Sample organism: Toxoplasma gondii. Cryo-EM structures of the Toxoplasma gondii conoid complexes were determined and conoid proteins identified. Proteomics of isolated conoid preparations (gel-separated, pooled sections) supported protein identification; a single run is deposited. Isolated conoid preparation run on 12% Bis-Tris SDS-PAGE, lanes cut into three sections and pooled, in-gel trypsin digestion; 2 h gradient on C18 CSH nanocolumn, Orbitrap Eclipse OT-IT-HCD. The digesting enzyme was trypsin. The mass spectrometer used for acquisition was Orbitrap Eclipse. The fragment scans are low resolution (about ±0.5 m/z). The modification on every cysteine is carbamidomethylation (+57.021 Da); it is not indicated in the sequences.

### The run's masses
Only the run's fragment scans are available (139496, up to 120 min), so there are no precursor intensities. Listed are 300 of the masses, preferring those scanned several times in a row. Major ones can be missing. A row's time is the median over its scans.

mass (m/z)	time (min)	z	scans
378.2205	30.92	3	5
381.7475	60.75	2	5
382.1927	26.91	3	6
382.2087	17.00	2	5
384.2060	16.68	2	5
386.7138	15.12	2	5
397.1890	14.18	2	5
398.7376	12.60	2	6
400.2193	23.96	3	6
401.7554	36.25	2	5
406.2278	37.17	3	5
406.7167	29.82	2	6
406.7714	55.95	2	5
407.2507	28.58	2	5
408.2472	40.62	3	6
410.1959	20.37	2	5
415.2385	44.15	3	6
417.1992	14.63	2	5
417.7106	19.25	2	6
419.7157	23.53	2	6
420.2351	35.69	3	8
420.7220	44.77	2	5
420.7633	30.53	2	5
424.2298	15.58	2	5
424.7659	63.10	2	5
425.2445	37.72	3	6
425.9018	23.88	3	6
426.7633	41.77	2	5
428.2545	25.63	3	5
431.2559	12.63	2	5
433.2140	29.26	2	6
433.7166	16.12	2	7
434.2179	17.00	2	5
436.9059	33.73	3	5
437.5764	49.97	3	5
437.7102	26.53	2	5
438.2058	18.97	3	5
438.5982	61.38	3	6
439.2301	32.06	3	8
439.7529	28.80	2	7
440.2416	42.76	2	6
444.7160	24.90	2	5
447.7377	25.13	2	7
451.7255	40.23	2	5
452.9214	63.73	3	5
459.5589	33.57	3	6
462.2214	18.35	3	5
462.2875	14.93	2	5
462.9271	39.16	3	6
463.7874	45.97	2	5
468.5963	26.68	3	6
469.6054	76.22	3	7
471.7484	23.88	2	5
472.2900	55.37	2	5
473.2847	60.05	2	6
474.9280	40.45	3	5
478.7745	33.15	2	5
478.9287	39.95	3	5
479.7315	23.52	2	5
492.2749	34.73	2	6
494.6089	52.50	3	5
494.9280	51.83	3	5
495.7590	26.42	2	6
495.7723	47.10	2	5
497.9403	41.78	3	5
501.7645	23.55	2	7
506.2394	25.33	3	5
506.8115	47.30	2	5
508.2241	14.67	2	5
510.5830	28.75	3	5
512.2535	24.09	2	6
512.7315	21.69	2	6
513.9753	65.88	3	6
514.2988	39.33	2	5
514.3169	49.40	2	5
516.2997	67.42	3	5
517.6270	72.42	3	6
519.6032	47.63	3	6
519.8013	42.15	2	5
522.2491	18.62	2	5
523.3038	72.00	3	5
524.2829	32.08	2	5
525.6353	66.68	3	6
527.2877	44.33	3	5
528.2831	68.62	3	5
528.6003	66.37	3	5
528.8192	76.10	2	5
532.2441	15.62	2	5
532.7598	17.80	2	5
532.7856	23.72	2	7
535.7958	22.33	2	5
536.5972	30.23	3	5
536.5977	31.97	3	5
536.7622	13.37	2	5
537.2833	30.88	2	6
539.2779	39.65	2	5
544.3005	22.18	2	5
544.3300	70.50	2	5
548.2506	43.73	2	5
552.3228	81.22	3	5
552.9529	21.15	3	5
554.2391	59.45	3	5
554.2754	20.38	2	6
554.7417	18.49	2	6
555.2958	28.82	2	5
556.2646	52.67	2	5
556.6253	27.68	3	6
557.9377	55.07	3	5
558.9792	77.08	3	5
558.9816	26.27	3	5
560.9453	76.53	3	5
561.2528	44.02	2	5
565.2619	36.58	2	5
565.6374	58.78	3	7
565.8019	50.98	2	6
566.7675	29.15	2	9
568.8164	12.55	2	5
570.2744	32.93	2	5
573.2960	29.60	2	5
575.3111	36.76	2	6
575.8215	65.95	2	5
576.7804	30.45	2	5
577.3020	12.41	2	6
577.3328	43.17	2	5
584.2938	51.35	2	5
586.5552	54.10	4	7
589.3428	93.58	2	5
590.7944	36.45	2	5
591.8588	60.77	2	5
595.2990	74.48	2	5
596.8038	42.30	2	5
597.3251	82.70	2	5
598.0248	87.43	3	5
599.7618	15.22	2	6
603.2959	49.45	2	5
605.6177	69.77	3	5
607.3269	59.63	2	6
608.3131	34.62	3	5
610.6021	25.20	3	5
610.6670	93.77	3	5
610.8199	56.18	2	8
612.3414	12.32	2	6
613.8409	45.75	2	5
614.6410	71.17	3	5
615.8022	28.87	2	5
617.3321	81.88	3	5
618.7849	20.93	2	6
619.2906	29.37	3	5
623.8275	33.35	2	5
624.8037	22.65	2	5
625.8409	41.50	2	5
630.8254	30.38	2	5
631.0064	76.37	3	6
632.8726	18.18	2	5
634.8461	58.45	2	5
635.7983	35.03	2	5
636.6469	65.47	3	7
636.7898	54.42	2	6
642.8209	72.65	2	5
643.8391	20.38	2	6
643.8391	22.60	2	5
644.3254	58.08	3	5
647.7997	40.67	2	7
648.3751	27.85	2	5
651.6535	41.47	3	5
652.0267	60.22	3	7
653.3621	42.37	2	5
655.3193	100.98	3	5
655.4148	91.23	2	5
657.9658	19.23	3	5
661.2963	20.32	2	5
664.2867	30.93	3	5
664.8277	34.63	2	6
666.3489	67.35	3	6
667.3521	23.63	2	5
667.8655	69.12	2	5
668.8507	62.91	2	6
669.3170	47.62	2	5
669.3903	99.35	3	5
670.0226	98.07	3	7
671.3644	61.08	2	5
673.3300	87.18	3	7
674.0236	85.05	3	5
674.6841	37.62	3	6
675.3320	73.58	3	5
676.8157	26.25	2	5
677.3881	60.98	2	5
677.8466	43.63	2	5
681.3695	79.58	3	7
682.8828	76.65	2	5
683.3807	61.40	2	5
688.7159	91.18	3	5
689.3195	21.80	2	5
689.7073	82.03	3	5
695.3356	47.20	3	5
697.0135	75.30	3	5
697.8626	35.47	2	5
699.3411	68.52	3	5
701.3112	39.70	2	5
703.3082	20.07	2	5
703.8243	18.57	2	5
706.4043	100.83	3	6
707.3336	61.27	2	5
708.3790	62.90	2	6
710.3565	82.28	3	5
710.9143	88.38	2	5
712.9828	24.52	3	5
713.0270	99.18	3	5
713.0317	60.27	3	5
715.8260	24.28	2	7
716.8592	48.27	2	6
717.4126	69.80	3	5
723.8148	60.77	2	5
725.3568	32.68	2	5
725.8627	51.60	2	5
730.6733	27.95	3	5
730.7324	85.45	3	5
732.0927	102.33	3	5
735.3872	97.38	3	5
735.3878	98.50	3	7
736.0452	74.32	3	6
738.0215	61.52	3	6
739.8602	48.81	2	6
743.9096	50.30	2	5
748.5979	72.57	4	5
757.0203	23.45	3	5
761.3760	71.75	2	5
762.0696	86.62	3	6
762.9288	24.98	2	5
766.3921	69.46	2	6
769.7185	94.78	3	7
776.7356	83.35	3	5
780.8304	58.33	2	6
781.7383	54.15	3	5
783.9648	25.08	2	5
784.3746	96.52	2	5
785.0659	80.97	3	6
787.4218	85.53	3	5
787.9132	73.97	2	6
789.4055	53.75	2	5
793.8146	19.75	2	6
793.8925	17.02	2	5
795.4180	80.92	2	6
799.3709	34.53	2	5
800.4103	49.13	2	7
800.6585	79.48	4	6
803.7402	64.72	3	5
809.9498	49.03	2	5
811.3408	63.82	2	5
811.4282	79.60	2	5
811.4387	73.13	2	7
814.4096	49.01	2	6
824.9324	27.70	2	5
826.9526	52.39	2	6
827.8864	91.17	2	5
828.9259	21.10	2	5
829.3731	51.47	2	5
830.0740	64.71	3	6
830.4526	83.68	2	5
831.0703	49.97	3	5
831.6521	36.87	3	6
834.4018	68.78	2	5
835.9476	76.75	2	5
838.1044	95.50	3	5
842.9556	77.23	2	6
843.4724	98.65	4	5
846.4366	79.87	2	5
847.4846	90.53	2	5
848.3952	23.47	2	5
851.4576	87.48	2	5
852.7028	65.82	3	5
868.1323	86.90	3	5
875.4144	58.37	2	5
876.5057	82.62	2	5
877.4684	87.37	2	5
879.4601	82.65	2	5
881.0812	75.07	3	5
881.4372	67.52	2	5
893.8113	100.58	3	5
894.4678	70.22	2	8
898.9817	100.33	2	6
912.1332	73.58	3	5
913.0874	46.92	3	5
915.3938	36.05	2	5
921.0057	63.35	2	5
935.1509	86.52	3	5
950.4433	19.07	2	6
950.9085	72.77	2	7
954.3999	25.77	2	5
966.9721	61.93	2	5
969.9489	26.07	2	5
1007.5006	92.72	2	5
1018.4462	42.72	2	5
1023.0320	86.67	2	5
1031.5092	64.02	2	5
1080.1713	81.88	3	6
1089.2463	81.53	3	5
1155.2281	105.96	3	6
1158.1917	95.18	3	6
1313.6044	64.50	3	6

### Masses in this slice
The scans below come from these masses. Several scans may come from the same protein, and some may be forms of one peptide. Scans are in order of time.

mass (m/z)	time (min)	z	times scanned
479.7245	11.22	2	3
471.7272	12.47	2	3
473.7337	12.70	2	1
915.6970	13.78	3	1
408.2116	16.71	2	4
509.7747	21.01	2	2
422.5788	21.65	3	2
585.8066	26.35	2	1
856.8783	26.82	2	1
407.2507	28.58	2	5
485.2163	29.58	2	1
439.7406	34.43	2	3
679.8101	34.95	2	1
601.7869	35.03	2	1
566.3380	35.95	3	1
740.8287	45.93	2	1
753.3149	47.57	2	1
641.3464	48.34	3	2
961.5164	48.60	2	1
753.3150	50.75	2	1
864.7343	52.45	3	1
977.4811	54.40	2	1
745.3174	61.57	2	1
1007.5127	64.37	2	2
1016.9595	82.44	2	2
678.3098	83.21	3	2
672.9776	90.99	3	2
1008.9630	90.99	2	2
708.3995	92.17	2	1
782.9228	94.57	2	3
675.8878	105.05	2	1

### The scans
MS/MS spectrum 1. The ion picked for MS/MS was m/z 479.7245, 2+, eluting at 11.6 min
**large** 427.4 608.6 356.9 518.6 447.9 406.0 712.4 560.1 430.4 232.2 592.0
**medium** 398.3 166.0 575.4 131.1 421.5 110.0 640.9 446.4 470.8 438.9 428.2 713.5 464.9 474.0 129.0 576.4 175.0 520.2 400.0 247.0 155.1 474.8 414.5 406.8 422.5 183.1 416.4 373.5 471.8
Peak identities: 175.0 (y1 +R), 232.2 (y2 +G), 446.4 (y4 +VD), 575.4 (y5 +E), 712.4 (y6 +H), 356.9 (y6^2), 430.4 (y7^2 +M(+15.99)), 247.0 (b2 +VM(+15.99)), 470.8 (parent-H2O^2), 110.0 (H immonium), 576.4 (y5 M+1), 713.5 (y6 M+1)
Putative peptide: VM(+15.99)HEVDGR 99%

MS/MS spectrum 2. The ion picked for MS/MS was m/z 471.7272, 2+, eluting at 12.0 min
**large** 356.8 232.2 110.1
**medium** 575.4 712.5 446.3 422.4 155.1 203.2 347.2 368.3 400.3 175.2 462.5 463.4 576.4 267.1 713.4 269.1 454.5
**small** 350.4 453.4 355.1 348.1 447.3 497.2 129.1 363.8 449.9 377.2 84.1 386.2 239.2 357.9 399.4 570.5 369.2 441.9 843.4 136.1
Relative to scan 1, the neutral mass is about 15.99 Da lighter. The peaks in common include scan 1's y1, y2, y4, y5, y6 and y6^2. Moved by the same mass, divided by the ion's charge: scan 1's y7^2 to 422.4.
Peak identities: 175.2 (y1 +R), 232.2 (y2 +G), 347.2 (y3 +D), 446.3 (y4 +V), 575.4 (y5 +E), 712.5 (y6 +H), 356.8 (y6^2), 843.4 (y7 +M), 422.4 (y7^2), 368.3 (b3 +VMH), 497.2 (b4 +E), 203.2 (a2), 462.5 (parent-H2O^2), 110.1 (H immonium), 369.2 (b3 M+1), 447.3 (y4 M+1), 576.4 (y5 M+1), 713.4 (y6 M+1)
Putative peptide: VMHEVDGR 99%

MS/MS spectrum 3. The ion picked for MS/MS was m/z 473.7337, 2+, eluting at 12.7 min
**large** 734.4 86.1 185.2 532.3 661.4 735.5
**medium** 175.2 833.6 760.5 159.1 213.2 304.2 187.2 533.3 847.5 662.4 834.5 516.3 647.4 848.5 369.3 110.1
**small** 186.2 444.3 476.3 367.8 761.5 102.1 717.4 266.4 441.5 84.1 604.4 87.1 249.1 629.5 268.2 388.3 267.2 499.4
Peak identities: 175.2 (y1 +R), 304.2 (y2 +E), 476.3 (y4 +GD), 604.4 (y5 +Q), 661.4 (y6 +G), 760.5 (y7 +V), 847.5 (y8 +S), 187.2 (b2 +VS), 268.2 (b3-H2O), 159.1 (a2), 662.4 (y6 M+1), 761.5 (y7 M+1), 848.5 (y8 M+1)
Putative peptide: VSVGQGDER 99%

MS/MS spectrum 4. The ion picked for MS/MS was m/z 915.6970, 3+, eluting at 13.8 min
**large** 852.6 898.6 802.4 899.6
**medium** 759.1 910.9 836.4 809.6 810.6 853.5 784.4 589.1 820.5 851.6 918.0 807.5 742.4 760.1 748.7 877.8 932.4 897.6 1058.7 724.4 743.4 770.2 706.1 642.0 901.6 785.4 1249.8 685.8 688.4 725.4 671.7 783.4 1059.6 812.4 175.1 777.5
Peak identities: 175.1 (y1 +R), 820.5 (y7), 777.5 (b14^2), 898.6 (b16^2 +NE), 932.4 (y8-NH3), 688.4 (b13-H2O^2)
Putative peptide: QQGEHSKEEDAGPCNEEPCDTDGR 90%

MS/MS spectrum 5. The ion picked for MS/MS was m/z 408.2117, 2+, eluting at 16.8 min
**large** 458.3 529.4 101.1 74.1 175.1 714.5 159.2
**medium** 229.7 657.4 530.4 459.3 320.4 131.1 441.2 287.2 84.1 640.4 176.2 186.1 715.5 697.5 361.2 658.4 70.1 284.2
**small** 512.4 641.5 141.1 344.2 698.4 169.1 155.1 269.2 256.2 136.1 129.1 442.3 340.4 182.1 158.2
Peak identities: 175.1 (y1 +R), 361.2 (y2 +W), 458.3 (y3 +P), 529.4 (y4 +A), 657.4 (y5 +Q), 714.5 (y6 +G), 287.2 (b3 +TGQ), 158.2 (y1-NH3), 344.2 (y2-NH3), 441.2 (y3-NH3), 512.4 (y4-NH3), 640.4 (y5-NH3), 697.5 (y6-NH3), 141.1 (b2-H2O), 269.2 (b3-H2O), 74.1 (a1), 131.1 (a2), 70.1 (P immonium), 442.3 (y3-NH3 M+1), 459.3 (y3 M+1), 530.4 (y4 M+1), 658.4 (y5 M+1), 698.4 (y6-NH3 M+1), 715.5 (y6 M+1)
Putative peptide: TGQAPWR 99%

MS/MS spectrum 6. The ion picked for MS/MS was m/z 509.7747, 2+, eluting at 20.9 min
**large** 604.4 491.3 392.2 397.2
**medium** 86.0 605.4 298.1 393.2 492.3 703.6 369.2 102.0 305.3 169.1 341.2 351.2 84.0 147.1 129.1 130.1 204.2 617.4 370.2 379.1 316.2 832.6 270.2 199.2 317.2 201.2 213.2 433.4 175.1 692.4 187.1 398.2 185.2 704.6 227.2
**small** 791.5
Peak identities: 147.1 (y1 +K), 204.2 (y2 +G), 305.3 (y3 +T), 392.2 (y4 +S), 491.3 (y5 +V), 604.4 (y6 +L), 703.6 (y7 +V), 832.6 (y8 +E), 187.1 (b2 +EG), 316.2 (b3 +E), 169.1 (b2-H2O), 298.1 (b3-H2O), 397.2 (b4-H2O), 86.0 (L/I immonium), 393.2 (y4 M+1), 398.2 (b4-H2O M+1), 492.3 (y5 M+1), 605.4 (y6 M+1), 704.6 (y7 M+1)
Putative peptide: EGEVLVSTGK 99%

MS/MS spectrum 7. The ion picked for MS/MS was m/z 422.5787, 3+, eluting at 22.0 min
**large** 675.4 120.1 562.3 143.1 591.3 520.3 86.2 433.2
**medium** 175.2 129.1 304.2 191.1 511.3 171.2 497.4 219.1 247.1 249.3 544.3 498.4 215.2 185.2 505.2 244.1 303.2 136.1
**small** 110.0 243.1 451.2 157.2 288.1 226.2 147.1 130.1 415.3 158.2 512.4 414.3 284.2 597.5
Peak identities: 175.2 (y1 +R), 303.2 (y2 +Q), 415.3 (y6^2), 226.2 (b2 +KP), 191.1 (b4^2 +PG), 219.1 (b5^2 +G), 157.2 (y1-H2O)
Putative peptide: KPPGGDRRVQR 60%; alternatively other 40%

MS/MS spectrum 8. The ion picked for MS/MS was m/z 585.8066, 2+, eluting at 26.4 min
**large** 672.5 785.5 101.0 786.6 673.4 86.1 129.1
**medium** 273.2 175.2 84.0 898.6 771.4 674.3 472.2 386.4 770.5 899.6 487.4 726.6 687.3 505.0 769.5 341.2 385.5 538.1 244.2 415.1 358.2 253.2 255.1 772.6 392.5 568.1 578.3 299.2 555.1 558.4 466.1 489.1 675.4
Peak identities: 175.2 (y1 +R), 472.2 (y3 +CH), 672.5 (y5 +SL), 785.5 (y6 +I), 898.6 (y7 +L), 273.2 (b3 +GSQ), 386.4 (b4 +L), 255.1 (b3-H2O), 358.2 (a4), 558.4 (a6), 86.1 (L/I immonium), 673.4 (y5 M+1), 786.6 (y6 M+1)
Putative peptide: GSQLISLCHR 99%

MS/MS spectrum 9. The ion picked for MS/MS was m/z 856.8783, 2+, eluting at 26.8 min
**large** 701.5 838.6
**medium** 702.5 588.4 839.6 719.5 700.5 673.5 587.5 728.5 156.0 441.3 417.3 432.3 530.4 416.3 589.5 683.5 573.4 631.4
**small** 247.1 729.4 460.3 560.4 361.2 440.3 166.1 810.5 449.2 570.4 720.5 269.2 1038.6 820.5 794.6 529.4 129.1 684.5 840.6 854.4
Peak identities: 449.2 (y4), 854.4 (y7 +M(+15.99)EE), 1038.6 (y9 +AL), 247.1 (b2 +VM(+15.99)), 361.2 (b3 +N), 432.3 (b4 +A), 129.1 (y1-H2O), 728.5 (b7-H2O)
Putative peptide: VM(+15.99)NAQDALM(+15.99)EESNTK 90%

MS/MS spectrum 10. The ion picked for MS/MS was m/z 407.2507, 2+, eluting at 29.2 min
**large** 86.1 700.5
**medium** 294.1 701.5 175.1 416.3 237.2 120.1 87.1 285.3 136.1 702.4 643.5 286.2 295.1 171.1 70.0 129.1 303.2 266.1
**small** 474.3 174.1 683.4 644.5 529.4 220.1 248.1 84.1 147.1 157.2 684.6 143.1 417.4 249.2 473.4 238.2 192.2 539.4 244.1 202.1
Peak identities: 175.1 (y1 +R), 303.2 (y2 +Q), 416.3 (y3 +L), 529.4 (y4 +L), 643.5 (y5 +N), 700.5 (y6 +G), 171.1 (b2 +IG), 285.3 (b3 +N), 157.2 (y1-H2O), 683.4 (y6-NH3), 143.1 (a2), 417.4 (y3 M+1)
Putative peptide: IGNLLQR 99%

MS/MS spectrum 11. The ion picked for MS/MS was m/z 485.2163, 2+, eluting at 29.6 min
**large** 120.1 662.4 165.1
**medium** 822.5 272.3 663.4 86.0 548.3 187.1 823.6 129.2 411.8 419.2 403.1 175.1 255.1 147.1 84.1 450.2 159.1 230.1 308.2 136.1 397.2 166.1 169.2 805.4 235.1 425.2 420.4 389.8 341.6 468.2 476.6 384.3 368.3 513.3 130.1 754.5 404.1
Peak identities: 175.1 (y1 +R), 272.3 (y2 +P), 419.2 (y3 +F), 548.3 (y4 +E), 662.4 (y5 +N), 822.5 (y6 +C), 411.8 (y6^2), 308.2 (b2 +FC), 255.1 (y2-NH3), 805.4 (y6-NH3), 476.6 (parent-H2O^2), 663.4 (y5 M+1), 823.6 (y6 M+1)
Putative peptide: FCNEFPR 99%

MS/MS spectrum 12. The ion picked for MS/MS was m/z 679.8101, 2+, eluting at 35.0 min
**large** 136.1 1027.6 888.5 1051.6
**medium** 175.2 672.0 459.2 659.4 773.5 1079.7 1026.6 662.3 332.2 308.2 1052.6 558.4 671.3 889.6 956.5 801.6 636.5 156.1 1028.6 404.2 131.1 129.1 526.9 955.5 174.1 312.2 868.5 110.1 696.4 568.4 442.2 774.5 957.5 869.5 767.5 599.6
Peak identities: 175.2 (y1 +R), 312.2 (y2 +H), 459.2 (y3 +F), 558.4 (y4 +V), 659.4 (y5 +T), 773.5 (y6 +N), 888.5 (y7 +D), 1051.6 (y8 +Y), 636.5 (y10^2 +GY), 308.2 (b3 +SGY), 442.2 (y3-NH3), 110.1 (H immonium), 136.1 (Y immonium), 774.5 (y6 M+1), 889.6 (y7 M+1), 1052.6 (y8 M+1)
Putative peptide: SGYYDNTVFHR 99%

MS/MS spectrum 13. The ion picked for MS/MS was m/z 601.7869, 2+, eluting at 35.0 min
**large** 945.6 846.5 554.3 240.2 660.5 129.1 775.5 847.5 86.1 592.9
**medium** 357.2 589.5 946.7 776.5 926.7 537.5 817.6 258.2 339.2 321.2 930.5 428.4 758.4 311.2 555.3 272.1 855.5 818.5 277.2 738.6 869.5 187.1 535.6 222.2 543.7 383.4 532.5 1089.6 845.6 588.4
Peak identities: 660.5 (y5), 846.5 (y7 +EG), 945.6 (y8 +V), 258.2 (b2 +QE), 357.2 (b3 +V), 240.2 (b2-H2O), 339.2 (b3-H2O), 592.9 (parent-H2O^2), 86.1 (L/I immonium), 847.5 (y7 M+1), 946.7 (y8 M+1)
Putative peptide: QEVEGEDQIR 50%; alternatively other 50%

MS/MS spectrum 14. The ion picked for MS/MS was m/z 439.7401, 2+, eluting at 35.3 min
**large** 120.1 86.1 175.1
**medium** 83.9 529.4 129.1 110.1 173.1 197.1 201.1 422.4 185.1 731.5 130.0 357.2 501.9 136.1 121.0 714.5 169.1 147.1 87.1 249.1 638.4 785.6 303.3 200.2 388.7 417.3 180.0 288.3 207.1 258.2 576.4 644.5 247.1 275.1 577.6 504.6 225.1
Peak identities: no ion series assigned
Putative peptide: not identified

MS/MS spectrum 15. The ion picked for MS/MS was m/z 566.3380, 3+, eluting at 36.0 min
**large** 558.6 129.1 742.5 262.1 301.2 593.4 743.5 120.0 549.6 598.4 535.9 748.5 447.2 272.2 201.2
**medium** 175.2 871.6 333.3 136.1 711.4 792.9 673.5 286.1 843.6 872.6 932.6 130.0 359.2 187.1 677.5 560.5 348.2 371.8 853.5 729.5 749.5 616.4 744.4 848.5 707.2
Peak identities: no ion series assigned
Putative peptide: no reliable match

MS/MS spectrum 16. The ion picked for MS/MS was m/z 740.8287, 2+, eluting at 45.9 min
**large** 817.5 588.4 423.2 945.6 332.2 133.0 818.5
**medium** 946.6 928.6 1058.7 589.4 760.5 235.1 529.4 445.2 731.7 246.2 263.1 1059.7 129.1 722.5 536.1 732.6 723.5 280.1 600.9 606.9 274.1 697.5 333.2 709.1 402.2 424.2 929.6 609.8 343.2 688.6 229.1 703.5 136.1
Peak identities: 333.2 (y3 +TGR), 588.4 (y6 +PTG), 703.5 (y7 +D), 760.5 (y8 +G), 817.5 (y9 +G), 945.6 (y10 +Q), 1058.7 (y11 +I), 263.1 (b2 +DF), 423.2 (b3 +C), 928.6 (y10-NH3), 246.2 (b2-NH3), 235.1 (a2), 424.2 (b3 M+1), 589.4 (y6 M+1), 818.5 (y9 M+1), 929.6 (y10-NH3 M+1), 946.6 (y10 M+1), 1059.7 (y11 M+1)
Putative peptide: DFCIQGGDPTGTGR 99%

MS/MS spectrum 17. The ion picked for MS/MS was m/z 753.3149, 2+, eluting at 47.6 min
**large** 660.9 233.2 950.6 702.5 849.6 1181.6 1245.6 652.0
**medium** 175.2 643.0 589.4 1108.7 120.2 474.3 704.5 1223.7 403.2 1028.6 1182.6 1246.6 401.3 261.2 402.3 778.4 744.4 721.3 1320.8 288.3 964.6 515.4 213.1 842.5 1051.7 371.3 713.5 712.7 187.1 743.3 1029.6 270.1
Peak identities: 175.2 (y1 +R), 403.2 (y3 +PM), 713.5 (y5 +YM(+15.99)), 842.5 (y6 +E), 1028.6 (y8 +GE), 1245.6 (y10 +GC), 261.2 (b2 +FI), 233.2 (a2), 744.4 (parent-H2O^2), 1029.6 (y8 M+1), 1246.6 (y10 M+1)
Putative peptide: FIGCGEEYM(+15.99)PMR 95%

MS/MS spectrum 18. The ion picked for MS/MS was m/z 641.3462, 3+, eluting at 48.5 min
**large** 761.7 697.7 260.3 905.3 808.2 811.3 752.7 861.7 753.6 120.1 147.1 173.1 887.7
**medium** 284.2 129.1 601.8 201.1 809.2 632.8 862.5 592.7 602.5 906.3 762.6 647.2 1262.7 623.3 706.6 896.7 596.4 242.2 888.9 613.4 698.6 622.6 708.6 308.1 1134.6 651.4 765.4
Peak identities: 147.1 (y1 +K), 260.3 (y2 +I), 651.4 (y5 +IYD), 596.4 (y10^2), 647.2 (y11^2 +T), 697.7 (y12^2 +T), 761.7 (y13^2 +Q), 811.3 (y14^2 +V), 861.7 (y15^2 +T), 905.3 (y16^2 +S), 201.1 (b2 +IS), 129.1 (y1-H2O), 242.2 (y2-H2O), 284.2 (b3-H2O), 613.4 (b6-NH3), 765.4 (b14-H2O^2), 173.1 (a2)
Putative peptide: ISTVQTTATDRPIYDIK 99%

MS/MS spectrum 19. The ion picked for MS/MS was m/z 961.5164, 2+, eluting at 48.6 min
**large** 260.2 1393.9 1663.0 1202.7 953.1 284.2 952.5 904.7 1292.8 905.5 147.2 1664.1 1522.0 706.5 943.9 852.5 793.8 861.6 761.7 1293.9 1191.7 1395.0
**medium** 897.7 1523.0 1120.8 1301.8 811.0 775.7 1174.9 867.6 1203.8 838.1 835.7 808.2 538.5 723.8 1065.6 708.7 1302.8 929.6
The same neutral mass as scan 18, at another charge and at about the same time. Shared peaks include scan 18's y1, y2, y13^2, y14^2 and y15^2.
Peak identities: 147.2 (y1 +K), 260.2 (y2 +I), 538.5 (y4 +YD), 904.7 (y7 +RPI), 1120.8 (y9 +TD), 1191.7 (y10 +A), 1292.8 (y11 +T), 1393.9 (y12 +T), 1522.0 (y13 +Q), 761.7 (y13^2), 811.0 (y14^2 +V), 861.6 (y15^2 +T), 1174.9 (b11), 1663.0 (b15), 284.2 (b3-H2O), 952.5 (parent-H2O^2), 1293.9 (y11 M+1), 1395.0 (y12 M+1), 1523.0 (y13 M+1), 1664.1 (b15 M+1)
Putative peptide: ISTVQTTATDRPIYDIK 99%

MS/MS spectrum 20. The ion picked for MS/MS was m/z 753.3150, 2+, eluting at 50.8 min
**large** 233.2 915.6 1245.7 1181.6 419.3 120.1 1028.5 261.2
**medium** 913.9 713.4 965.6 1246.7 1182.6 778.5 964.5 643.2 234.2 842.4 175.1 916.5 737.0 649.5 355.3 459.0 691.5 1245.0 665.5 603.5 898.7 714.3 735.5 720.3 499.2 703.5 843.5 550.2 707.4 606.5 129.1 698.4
Same precursor as scan 17, but 3 min later. A modification may sit on another residue here, which would move the fragments between the two sites. Shared peaks include scan 17's b2, y1, y5, y6, y8 and y10.
Peak identities: 175.1 (y1 +R), 419.3 (y3 +PM(+15.99)), 550.2 (y4 +M), 713.4 (y5 +Y), 842.4 (y6 +E), 1028.5 (y8 +GE), 1245.7 (y10 +GC), 261.2 (b2 +FI), 233.2 (a2), 714.3 (y5 M+1), 843.5 (y6 M+1), 1246.7 (y10 M+1)
Putative peptide: FIGCGEEYMPM(+15.99)R 95%

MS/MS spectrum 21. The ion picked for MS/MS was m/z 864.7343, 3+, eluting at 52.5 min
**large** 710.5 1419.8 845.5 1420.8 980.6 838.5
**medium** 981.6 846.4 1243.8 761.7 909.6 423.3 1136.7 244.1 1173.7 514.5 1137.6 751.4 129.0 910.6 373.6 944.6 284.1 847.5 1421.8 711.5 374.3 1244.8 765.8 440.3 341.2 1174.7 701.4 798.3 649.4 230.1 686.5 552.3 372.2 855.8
Peak identities: 751.4 (y6), 838.5 (y7 +S), 909.6 (y8 +A), 980.6 (y9 +A), 1136.7 (y11 +GV), 1419.8 (y14 +PGE), 710.5 (y14^2), 552.3 (b5), 649.4 (b6 +P), 845.5 (b8 +PV), 944.6 (b9 +V), 1173.7 (b11 +TQ), 701.4 (y14-H2O^2), 798.3 (b16-H2O^2), 846.4 (b8 M+1), 910.6 (y8 M+1), 981.6 (y9 M+1), 1137.6 (y11 M+1), 1174.7 (b11 M+1), 1420.8 (y14 M+1)
Putative peptide: M(+15.99)M(+15.99)LSGPPVVTQPGEGVAASCQSNSR 90%

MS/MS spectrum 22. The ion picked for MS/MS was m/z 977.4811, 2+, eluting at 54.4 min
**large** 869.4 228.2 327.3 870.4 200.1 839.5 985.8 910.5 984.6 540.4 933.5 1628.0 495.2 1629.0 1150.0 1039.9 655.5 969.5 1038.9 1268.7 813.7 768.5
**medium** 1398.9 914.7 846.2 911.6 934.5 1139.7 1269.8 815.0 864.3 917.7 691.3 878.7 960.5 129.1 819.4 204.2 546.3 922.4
Peak identities: 540.4 (y4), 655.5 (y5 +D), 768.5 (y6 +I), 839.5 (y7 +A), 910.5 (y8 +A), 1038.9 (y9 +Q), 1139.7 (y10 +T), 1268.7 (y11 +E), 1628.0 (y14 +TEE), 864.3 (y15^2 +V), 228.2 (b2 +NL), 327.3 (b3 +V), 200.1 (a2), 911.6 (y8 M+1), 1269.8 (y11 M+1), 1629.0 (y14 M+1)
Putative peptide: NLVTEEETQAAIDEHVR 99%

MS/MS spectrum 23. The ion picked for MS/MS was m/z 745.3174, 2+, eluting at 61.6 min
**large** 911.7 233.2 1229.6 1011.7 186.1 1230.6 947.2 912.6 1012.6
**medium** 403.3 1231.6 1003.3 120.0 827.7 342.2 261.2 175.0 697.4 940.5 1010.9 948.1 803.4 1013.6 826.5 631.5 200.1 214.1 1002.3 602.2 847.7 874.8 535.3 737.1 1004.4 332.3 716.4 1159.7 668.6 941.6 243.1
Relative to scan 17, this peptide measures about 15.99 Da lighter. Shared peaks include that scan's b2 and y3. Shifted by that mass: that scan's y5 to 697.4, y6 to 826.5, y10 to 1229.6.
Peak identities: 403.3 (y3 +PMR), 697.4 (y5 +YM), 826.5 (y6 +E), 1229.6 (y10), 261.2 (b2 +FI), 535.3 (b5 +GCG), 243.1 (b2-H2O), 233.2 (a2), 1230.6 (y10 M+1)
Putative peptide: FIGCGEEYMPMR 99%

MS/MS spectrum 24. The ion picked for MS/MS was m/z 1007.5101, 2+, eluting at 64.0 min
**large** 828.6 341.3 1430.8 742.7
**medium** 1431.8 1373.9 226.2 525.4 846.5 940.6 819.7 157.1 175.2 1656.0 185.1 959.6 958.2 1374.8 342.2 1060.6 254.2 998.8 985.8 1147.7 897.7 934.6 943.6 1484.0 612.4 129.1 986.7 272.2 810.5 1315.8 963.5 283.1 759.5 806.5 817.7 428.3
Peak identities: 341.3 (y3 +PPK), 428.3 (y4 +S), 525.4 (y5 +P), 612.4 (y6 +S), 759.5 (y7 +F), 846.5 (y8 +S), 959.6 (y9 +L), 1060.6 (y10 +T), 1147.7 (y11 +S), 1373.9 (y13 +PE), 1430.8 (y14 +G), 1656.0 (y16 +PQ), 828.6 (y16^2), 185.1 (b2 +AL), 272.2 (b3 +S), 129.1 (y1-H2O), 226.2 (y2-H2O), 819.7 (y16-H2O^2), 254.2 (b3-H2O), 157.1 (a2), 998.8 (parent-H2O^2), 1374.8 (y13 M+1), 1431.8 (y14 M+1)
Putative peptide: ALSSPQGPESTLSFSPSPPK 99%

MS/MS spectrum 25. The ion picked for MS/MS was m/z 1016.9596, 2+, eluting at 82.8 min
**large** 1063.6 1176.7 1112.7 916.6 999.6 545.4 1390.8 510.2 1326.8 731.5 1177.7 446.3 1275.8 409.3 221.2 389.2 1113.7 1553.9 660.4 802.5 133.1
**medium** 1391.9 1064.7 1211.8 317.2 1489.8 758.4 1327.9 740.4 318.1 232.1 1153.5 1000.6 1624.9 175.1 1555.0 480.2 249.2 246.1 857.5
Peak identities: 175.1 (y1 +R), 246.1 (y2 +A), 317.2 (y3 +A), 446.3 (y4 +E), 545.4 (y5 +V), 660.4 (y6 +D), 731.5 (y7 +A), 802.5 (y8 +A), 916.6 (y9 +N), 1063.6 (y10 +M(+15.99)), 1176.7 (y11 +I), 1275.8 (y12 +V), 1390.8 (y13 +D), 1553.9 (y14 +Y), 1624.9 (y15 +A), 249.2 (b2 +TF), 409.3 (b3 +C), 480.2 (b4 +A), 758.4 (b6 +YD), 857.5 (b7 +V), 740.4 (b6-H2O), 221.2 (a2), 1064.7 (y10 M+1), 1177.7 (y11 M+1), 1391.9 (y13 M+1), 1555.0 (y14 M+1)
Putative peptide: TFCAYDVIM(+15.99)NAADVEAAR 99%

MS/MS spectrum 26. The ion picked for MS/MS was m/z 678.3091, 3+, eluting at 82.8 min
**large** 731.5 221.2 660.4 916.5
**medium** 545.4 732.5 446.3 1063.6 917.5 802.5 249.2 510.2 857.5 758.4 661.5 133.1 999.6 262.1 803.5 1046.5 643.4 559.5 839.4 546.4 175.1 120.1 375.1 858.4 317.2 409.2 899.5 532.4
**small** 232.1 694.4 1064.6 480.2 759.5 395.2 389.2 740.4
The same neutral mass as scan 25, at another charge and at about the same time. Recurring here: that scan's y3, y4, y5, y6, y7, y8, y9 and y10.
Peak identities: 175.1 (y1 +R), 317.2 (y3 +AA), 446.3 (y4 +E), 545.4 (y5 +V), 660.4 (y6 +D), 731.5 (y7 +A), 802.5 (y8 +A), 916.5 (y9 +N), 1063.6 (y10 +M(+15.99)), 532.4 (y10^2), 249.2 (b2 +TF), 409.2 (b3 +C), 480.2 (b4 +A), 643.4 (b5 +Y), 758.4 (b6 +D), 857.5 (b7 +V), 559.5 (b9^2 +IM(+15.99)), 899.5 (y9-NH3), 740.4 (b6-H2O), 839.4 (b7-H2O), 221.2 (a2), 120.1 (F immonium), 546.4 (y5 M+1), 661.5 (y6 M+1), 732.5 (y7 M+1), 759.5 (b6 M+1), 803.5 (y8 M+1), 858.4 (b7 M+1), 917.5 (y9 M+1), 1064.6 (y10 M+1)
Putative peptide: TFCAYDVIM(+15.99)NAADVEAAR 99%

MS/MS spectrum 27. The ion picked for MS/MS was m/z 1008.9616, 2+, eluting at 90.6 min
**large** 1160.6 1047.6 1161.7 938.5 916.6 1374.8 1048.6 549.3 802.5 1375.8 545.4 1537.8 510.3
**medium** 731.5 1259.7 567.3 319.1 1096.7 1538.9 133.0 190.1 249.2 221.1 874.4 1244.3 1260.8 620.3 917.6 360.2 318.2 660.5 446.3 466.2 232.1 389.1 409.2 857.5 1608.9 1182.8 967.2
Against scan 25, this peptide measures about 16.00 Da lighter. Recurring here: that scan's b3, b7, y4, y5, y6, y7, y8 and y9. Shifted by that mass: that scan's y10 to 1047.6, y11 to 1160.6, y12 to 1259.7, y13 to 1374.8, y14 to 1537.8.
Peak identities: 446.3 (y4), 545.4 (y5 +V), 660.5 (y6 +D), 731.5 (y7 +A), 802.5 (y8 +A), 916.6 (y9 +N), 1047.6 (y10 +M), 1160.6 (y11 +I), 1259.7 (y12 +V), 1374.8 (y13 +D), 1537.8 (y14 +Y), 1608.9 (y15 +A), 249.2 (b2 +TF), 409.2 (b3 +C), 857.5 (b7), 221.1 (a2), 917.6 (y9 M+1), 1048.6 (y10 M+1), 1161.7 (y11 M+1), 1260.8 (y12 M+1), 1375.8 (y13 M+1), 1538.9 (y14 M+1)
Putative peptide: TFCAYDVIMNAADVEAAR 99%

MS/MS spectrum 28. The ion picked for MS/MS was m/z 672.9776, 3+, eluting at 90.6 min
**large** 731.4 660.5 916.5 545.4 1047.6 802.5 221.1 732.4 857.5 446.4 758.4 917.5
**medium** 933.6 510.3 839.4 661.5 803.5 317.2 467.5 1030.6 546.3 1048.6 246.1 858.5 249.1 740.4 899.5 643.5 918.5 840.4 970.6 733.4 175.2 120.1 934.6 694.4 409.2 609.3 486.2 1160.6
Same neutral mass as scan 27, in a different charge state and at about the same time. Shared peaks include scan 27's y4, y5, y6, y7, y8, y9, y10 and y11.
Peak identities: 175.2 (y1 +R), 246.1 (y2 +A), 317.2 (y3 +A), 446.4 (y4 +E), 545.4 (y5 +V), 660.5 (y6 +D), 731.4 (y7 +A), 802.5 (y8 +A), 916.5 (y9 +N), 1047.6 (y10 +M), 1160.6 (y11 +I), 249.1 (b2 +TF), 409.2 (b3 +C), 758.4 (b6 +AYD), 857.5 (b7 +V), 970.6 (b8 +I), 899.5 (y9-NH3), 1030.6 (y10-NH3), 740.4 (b6-H2O), 839.4 (b7-H2O), 221.1 (a2), 643.5 (b5 or y6-NH3), 120.1 (F immonium), 546.3 (y5 M+1), 661.5 (y6 M+1), 732.4 (y7 M+1), 803.5 (y8 M+1), 840.4 (b7-H2O M+1), 858.5 (b7 M+1), 917.5 (y9 M+1), 1048.6 (y10 M+1)
Putative peptide: TFCAYDVIMNAADVEAAR 99%

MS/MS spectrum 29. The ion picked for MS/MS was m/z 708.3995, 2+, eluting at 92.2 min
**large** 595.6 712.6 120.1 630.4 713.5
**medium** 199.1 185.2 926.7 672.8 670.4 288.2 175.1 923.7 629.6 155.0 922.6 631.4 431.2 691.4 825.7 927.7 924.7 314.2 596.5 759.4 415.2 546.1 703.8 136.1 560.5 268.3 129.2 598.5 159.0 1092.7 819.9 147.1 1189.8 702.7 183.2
Peak identities: 175.1 (y1 +R), 288.2 (y2 +L), 712.6 (y6), 825.7 (y7 +L), 926.7 (y8 +T), 629.6 (y11^2 +PSF), 159.0 (b2 +SA), 598.5 (y5-NH3), 120.1 (F immonium), 713.5 (y6 M+1), 927.7 (y8 M+1)
Putative peptide: SAPSFTLPVLDLR 99%

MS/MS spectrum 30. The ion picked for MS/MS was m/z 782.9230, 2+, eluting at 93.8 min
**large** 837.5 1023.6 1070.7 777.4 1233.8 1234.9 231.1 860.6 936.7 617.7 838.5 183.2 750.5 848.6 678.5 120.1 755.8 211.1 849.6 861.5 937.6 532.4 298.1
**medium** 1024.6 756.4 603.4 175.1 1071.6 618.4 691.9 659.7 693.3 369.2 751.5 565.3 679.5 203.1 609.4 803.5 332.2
Peak identities: 175.1 (y1 +R), 532.4 (y4 +PFL), 603.4 (y5 +A), 750.5 (y6 +F), 837.5 (y7 +S), 936.7 (y8 +V), 1023.6 (y9 +S), 1233.8 (y11 +PL), 617.7 (y11^2), 231.1 (b2 +TE), 332.2 (b3 +T), 203.1 (a2), 120.1 (F immonium), 751.5 (y6 M+1), 838.5 (y7 M+1), 937.6 (y8 M+1), 1024.6 (y9 M+1), 1234.9 (y11 M+1)
Putative peptide: TETPLSVSFAPFLR 99%

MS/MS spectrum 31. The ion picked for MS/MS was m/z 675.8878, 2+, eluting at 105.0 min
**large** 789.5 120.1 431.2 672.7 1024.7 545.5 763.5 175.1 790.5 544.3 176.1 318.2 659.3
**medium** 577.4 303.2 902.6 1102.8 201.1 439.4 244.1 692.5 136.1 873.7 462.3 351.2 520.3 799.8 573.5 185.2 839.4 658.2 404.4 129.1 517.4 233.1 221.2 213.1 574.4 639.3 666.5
Peak identities: 351.2 (y3 +FGK), 577.4 (y5 +LL), 692.5 (y6 +D), 789.5 (y7 +P), 902.6 (y8 +I), 1102.8 (y10 +SL), 659.3 (b6), 129.1 (y1-H2O), 318.2 (b3-H2O), 431.2 (b4-H2O), 544.3 (b5-H2O), 221.2 (a2), 790.5 (y7 M+1)
Putative peptide: FTSLIPDLLFGK 95%

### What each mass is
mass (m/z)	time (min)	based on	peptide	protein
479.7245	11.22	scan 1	VM(+15.99)HEVDGR	GAP40
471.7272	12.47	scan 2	VMHEVDGR	GAP40
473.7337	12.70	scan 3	VSVGQGDER	Transmembrane protein (S8EXB9)
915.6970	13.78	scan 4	QQGEHSKEEDAGPCNEEPCDTDGR	Transmembrane protein (A0A7J6K4P0)
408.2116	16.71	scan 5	TGQAPWR	GAP40
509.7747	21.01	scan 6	EGEVLVSTGK	Transmembrane protein (S8EXB9)
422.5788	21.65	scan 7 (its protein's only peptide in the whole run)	KPPGGDRRVQR (uncertain)	Uncharacterized protein (A0A125YJT9), if the peptide is right (rests on one peptide)
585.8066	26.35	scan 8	GSQLISLCHR	Transmembrane protein (S8EXB9)
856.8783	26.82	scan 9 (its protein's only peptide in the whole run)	VM(+15.99)NAQDALM(+15.99)EESNTK	AP complex subunit sigma (A0A125YKN1) (rests on one peptide)
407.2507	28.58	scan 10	IGNLLQR	Transmembrane protein (S8EXB9)
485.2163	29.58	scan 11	FCNEFPR	Transmembrane protein (S8EXB9)
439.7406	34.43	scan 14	no label	-
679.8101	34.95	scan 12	SGYYDNTVFHR	Peptidyl-prolyl cis-trans isomerase (A0A125YV51)
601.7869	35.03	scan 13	QEVEGEDQIR (only a guess)	HECT-domain (Ubiquitin-transferase) domain-containing protein (S8FEZ8), if the peptide is right
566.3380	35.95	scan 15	no label	-
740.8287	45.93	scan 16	DFCIQGGDPTGTGR	Peptidyl-prolyl cis-trans isomerase (A0A125YV51)
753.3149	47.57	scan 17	FIGCGEEYM(+15.99)PMR	GAP40
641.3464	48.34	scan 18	ISTVQTTATDRPIYDIK	Peptidyl-prolyl cis-trans isomerase (A0A125YV51)
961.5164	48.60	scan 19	ISTVQTTATDRPIYDIK	Peptidyl-prolyl cis-trans isomerase (A0A125YV51)
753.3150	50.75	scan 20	FIGCGEEYMPM(+15.99)R	GAP40
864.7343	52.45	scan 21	M(+15.99)M(+15.99)LSGPPVVTQPGEGVAASCQSNSR	Transmembrane protein (A0A7J6K4P0)
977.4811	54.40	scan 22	NLVTEEETQAAIDEHVR	Transmembrane protein (S8EXB9)
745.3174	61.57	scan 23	FIGCGEEYMPMR	GAP40
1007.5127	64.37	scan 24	ALSSPQGPESTLSFSPSPPK	Uncharacterized protein (S8F522)
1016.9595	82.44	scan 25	TFCAYDVIM(+15.99)NAADVEAAR	GAP40
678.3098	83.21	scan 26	TFCAYDVIM(+15.99)NAADVEAAR	GAP40
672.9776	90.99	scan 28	TFCAYDVIMNAADVEAAR	GAP40
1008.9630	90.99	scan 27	TFCAYDVIMNAADVEAAR	GAP40
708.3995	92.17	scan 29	SAPSFTLPVLDLR	HECT-domain (Ubiquitin-transferase) domain-containing protein (S8FEZ8)
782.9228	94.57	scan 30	TETPLSVSFAPFLR	Uncharacterized protein (S8F522)
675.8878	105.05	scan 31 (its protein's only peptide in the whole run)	FTSLIPDLLFGK	AMP-binding enzyme domain-containing protein (S8G9K1) (rests on one peptide)

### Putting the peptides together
- Scans 1, 2, 5, 17, 20, 23, 25, 26, 27 and 28: 4 peptides of GAP40 protein (GAP40, A0A125YP06). These scans cover residues 140-151, 198-205, 274-280 and 316-333 of its 385 residues.
- Scans 3, 6, 8, 10, 11 and 22: 6 peptides of Transmembrane protein (TGME49_225150, S8EXB9). These scans cover residues 76-82, 91-107, 134-150, 370-378 and 488-497 of its 691 residues.
- Scans 4 and 21: 2 peptides of Transmembrane protein (TGRH88_077460, A0A7J6K4P0). These scans cover residues 369-392 and 446-470 of its 568 residues.
- Scans 12, 16, 18 and 19: 3 peptides of Peptidyl-prolyl cis-trans isomerase (TGME49_270560, A0A125YV51). These scans cover residues 71-81, 85-98 and 168-184 of its 195 residues.
- Scans 24 and 30: 2 peptides of Uncharacterized protein (TGME49_284645, S8F522). These scans cover residues 289-308 and 1779-1792 of its 2811 residues.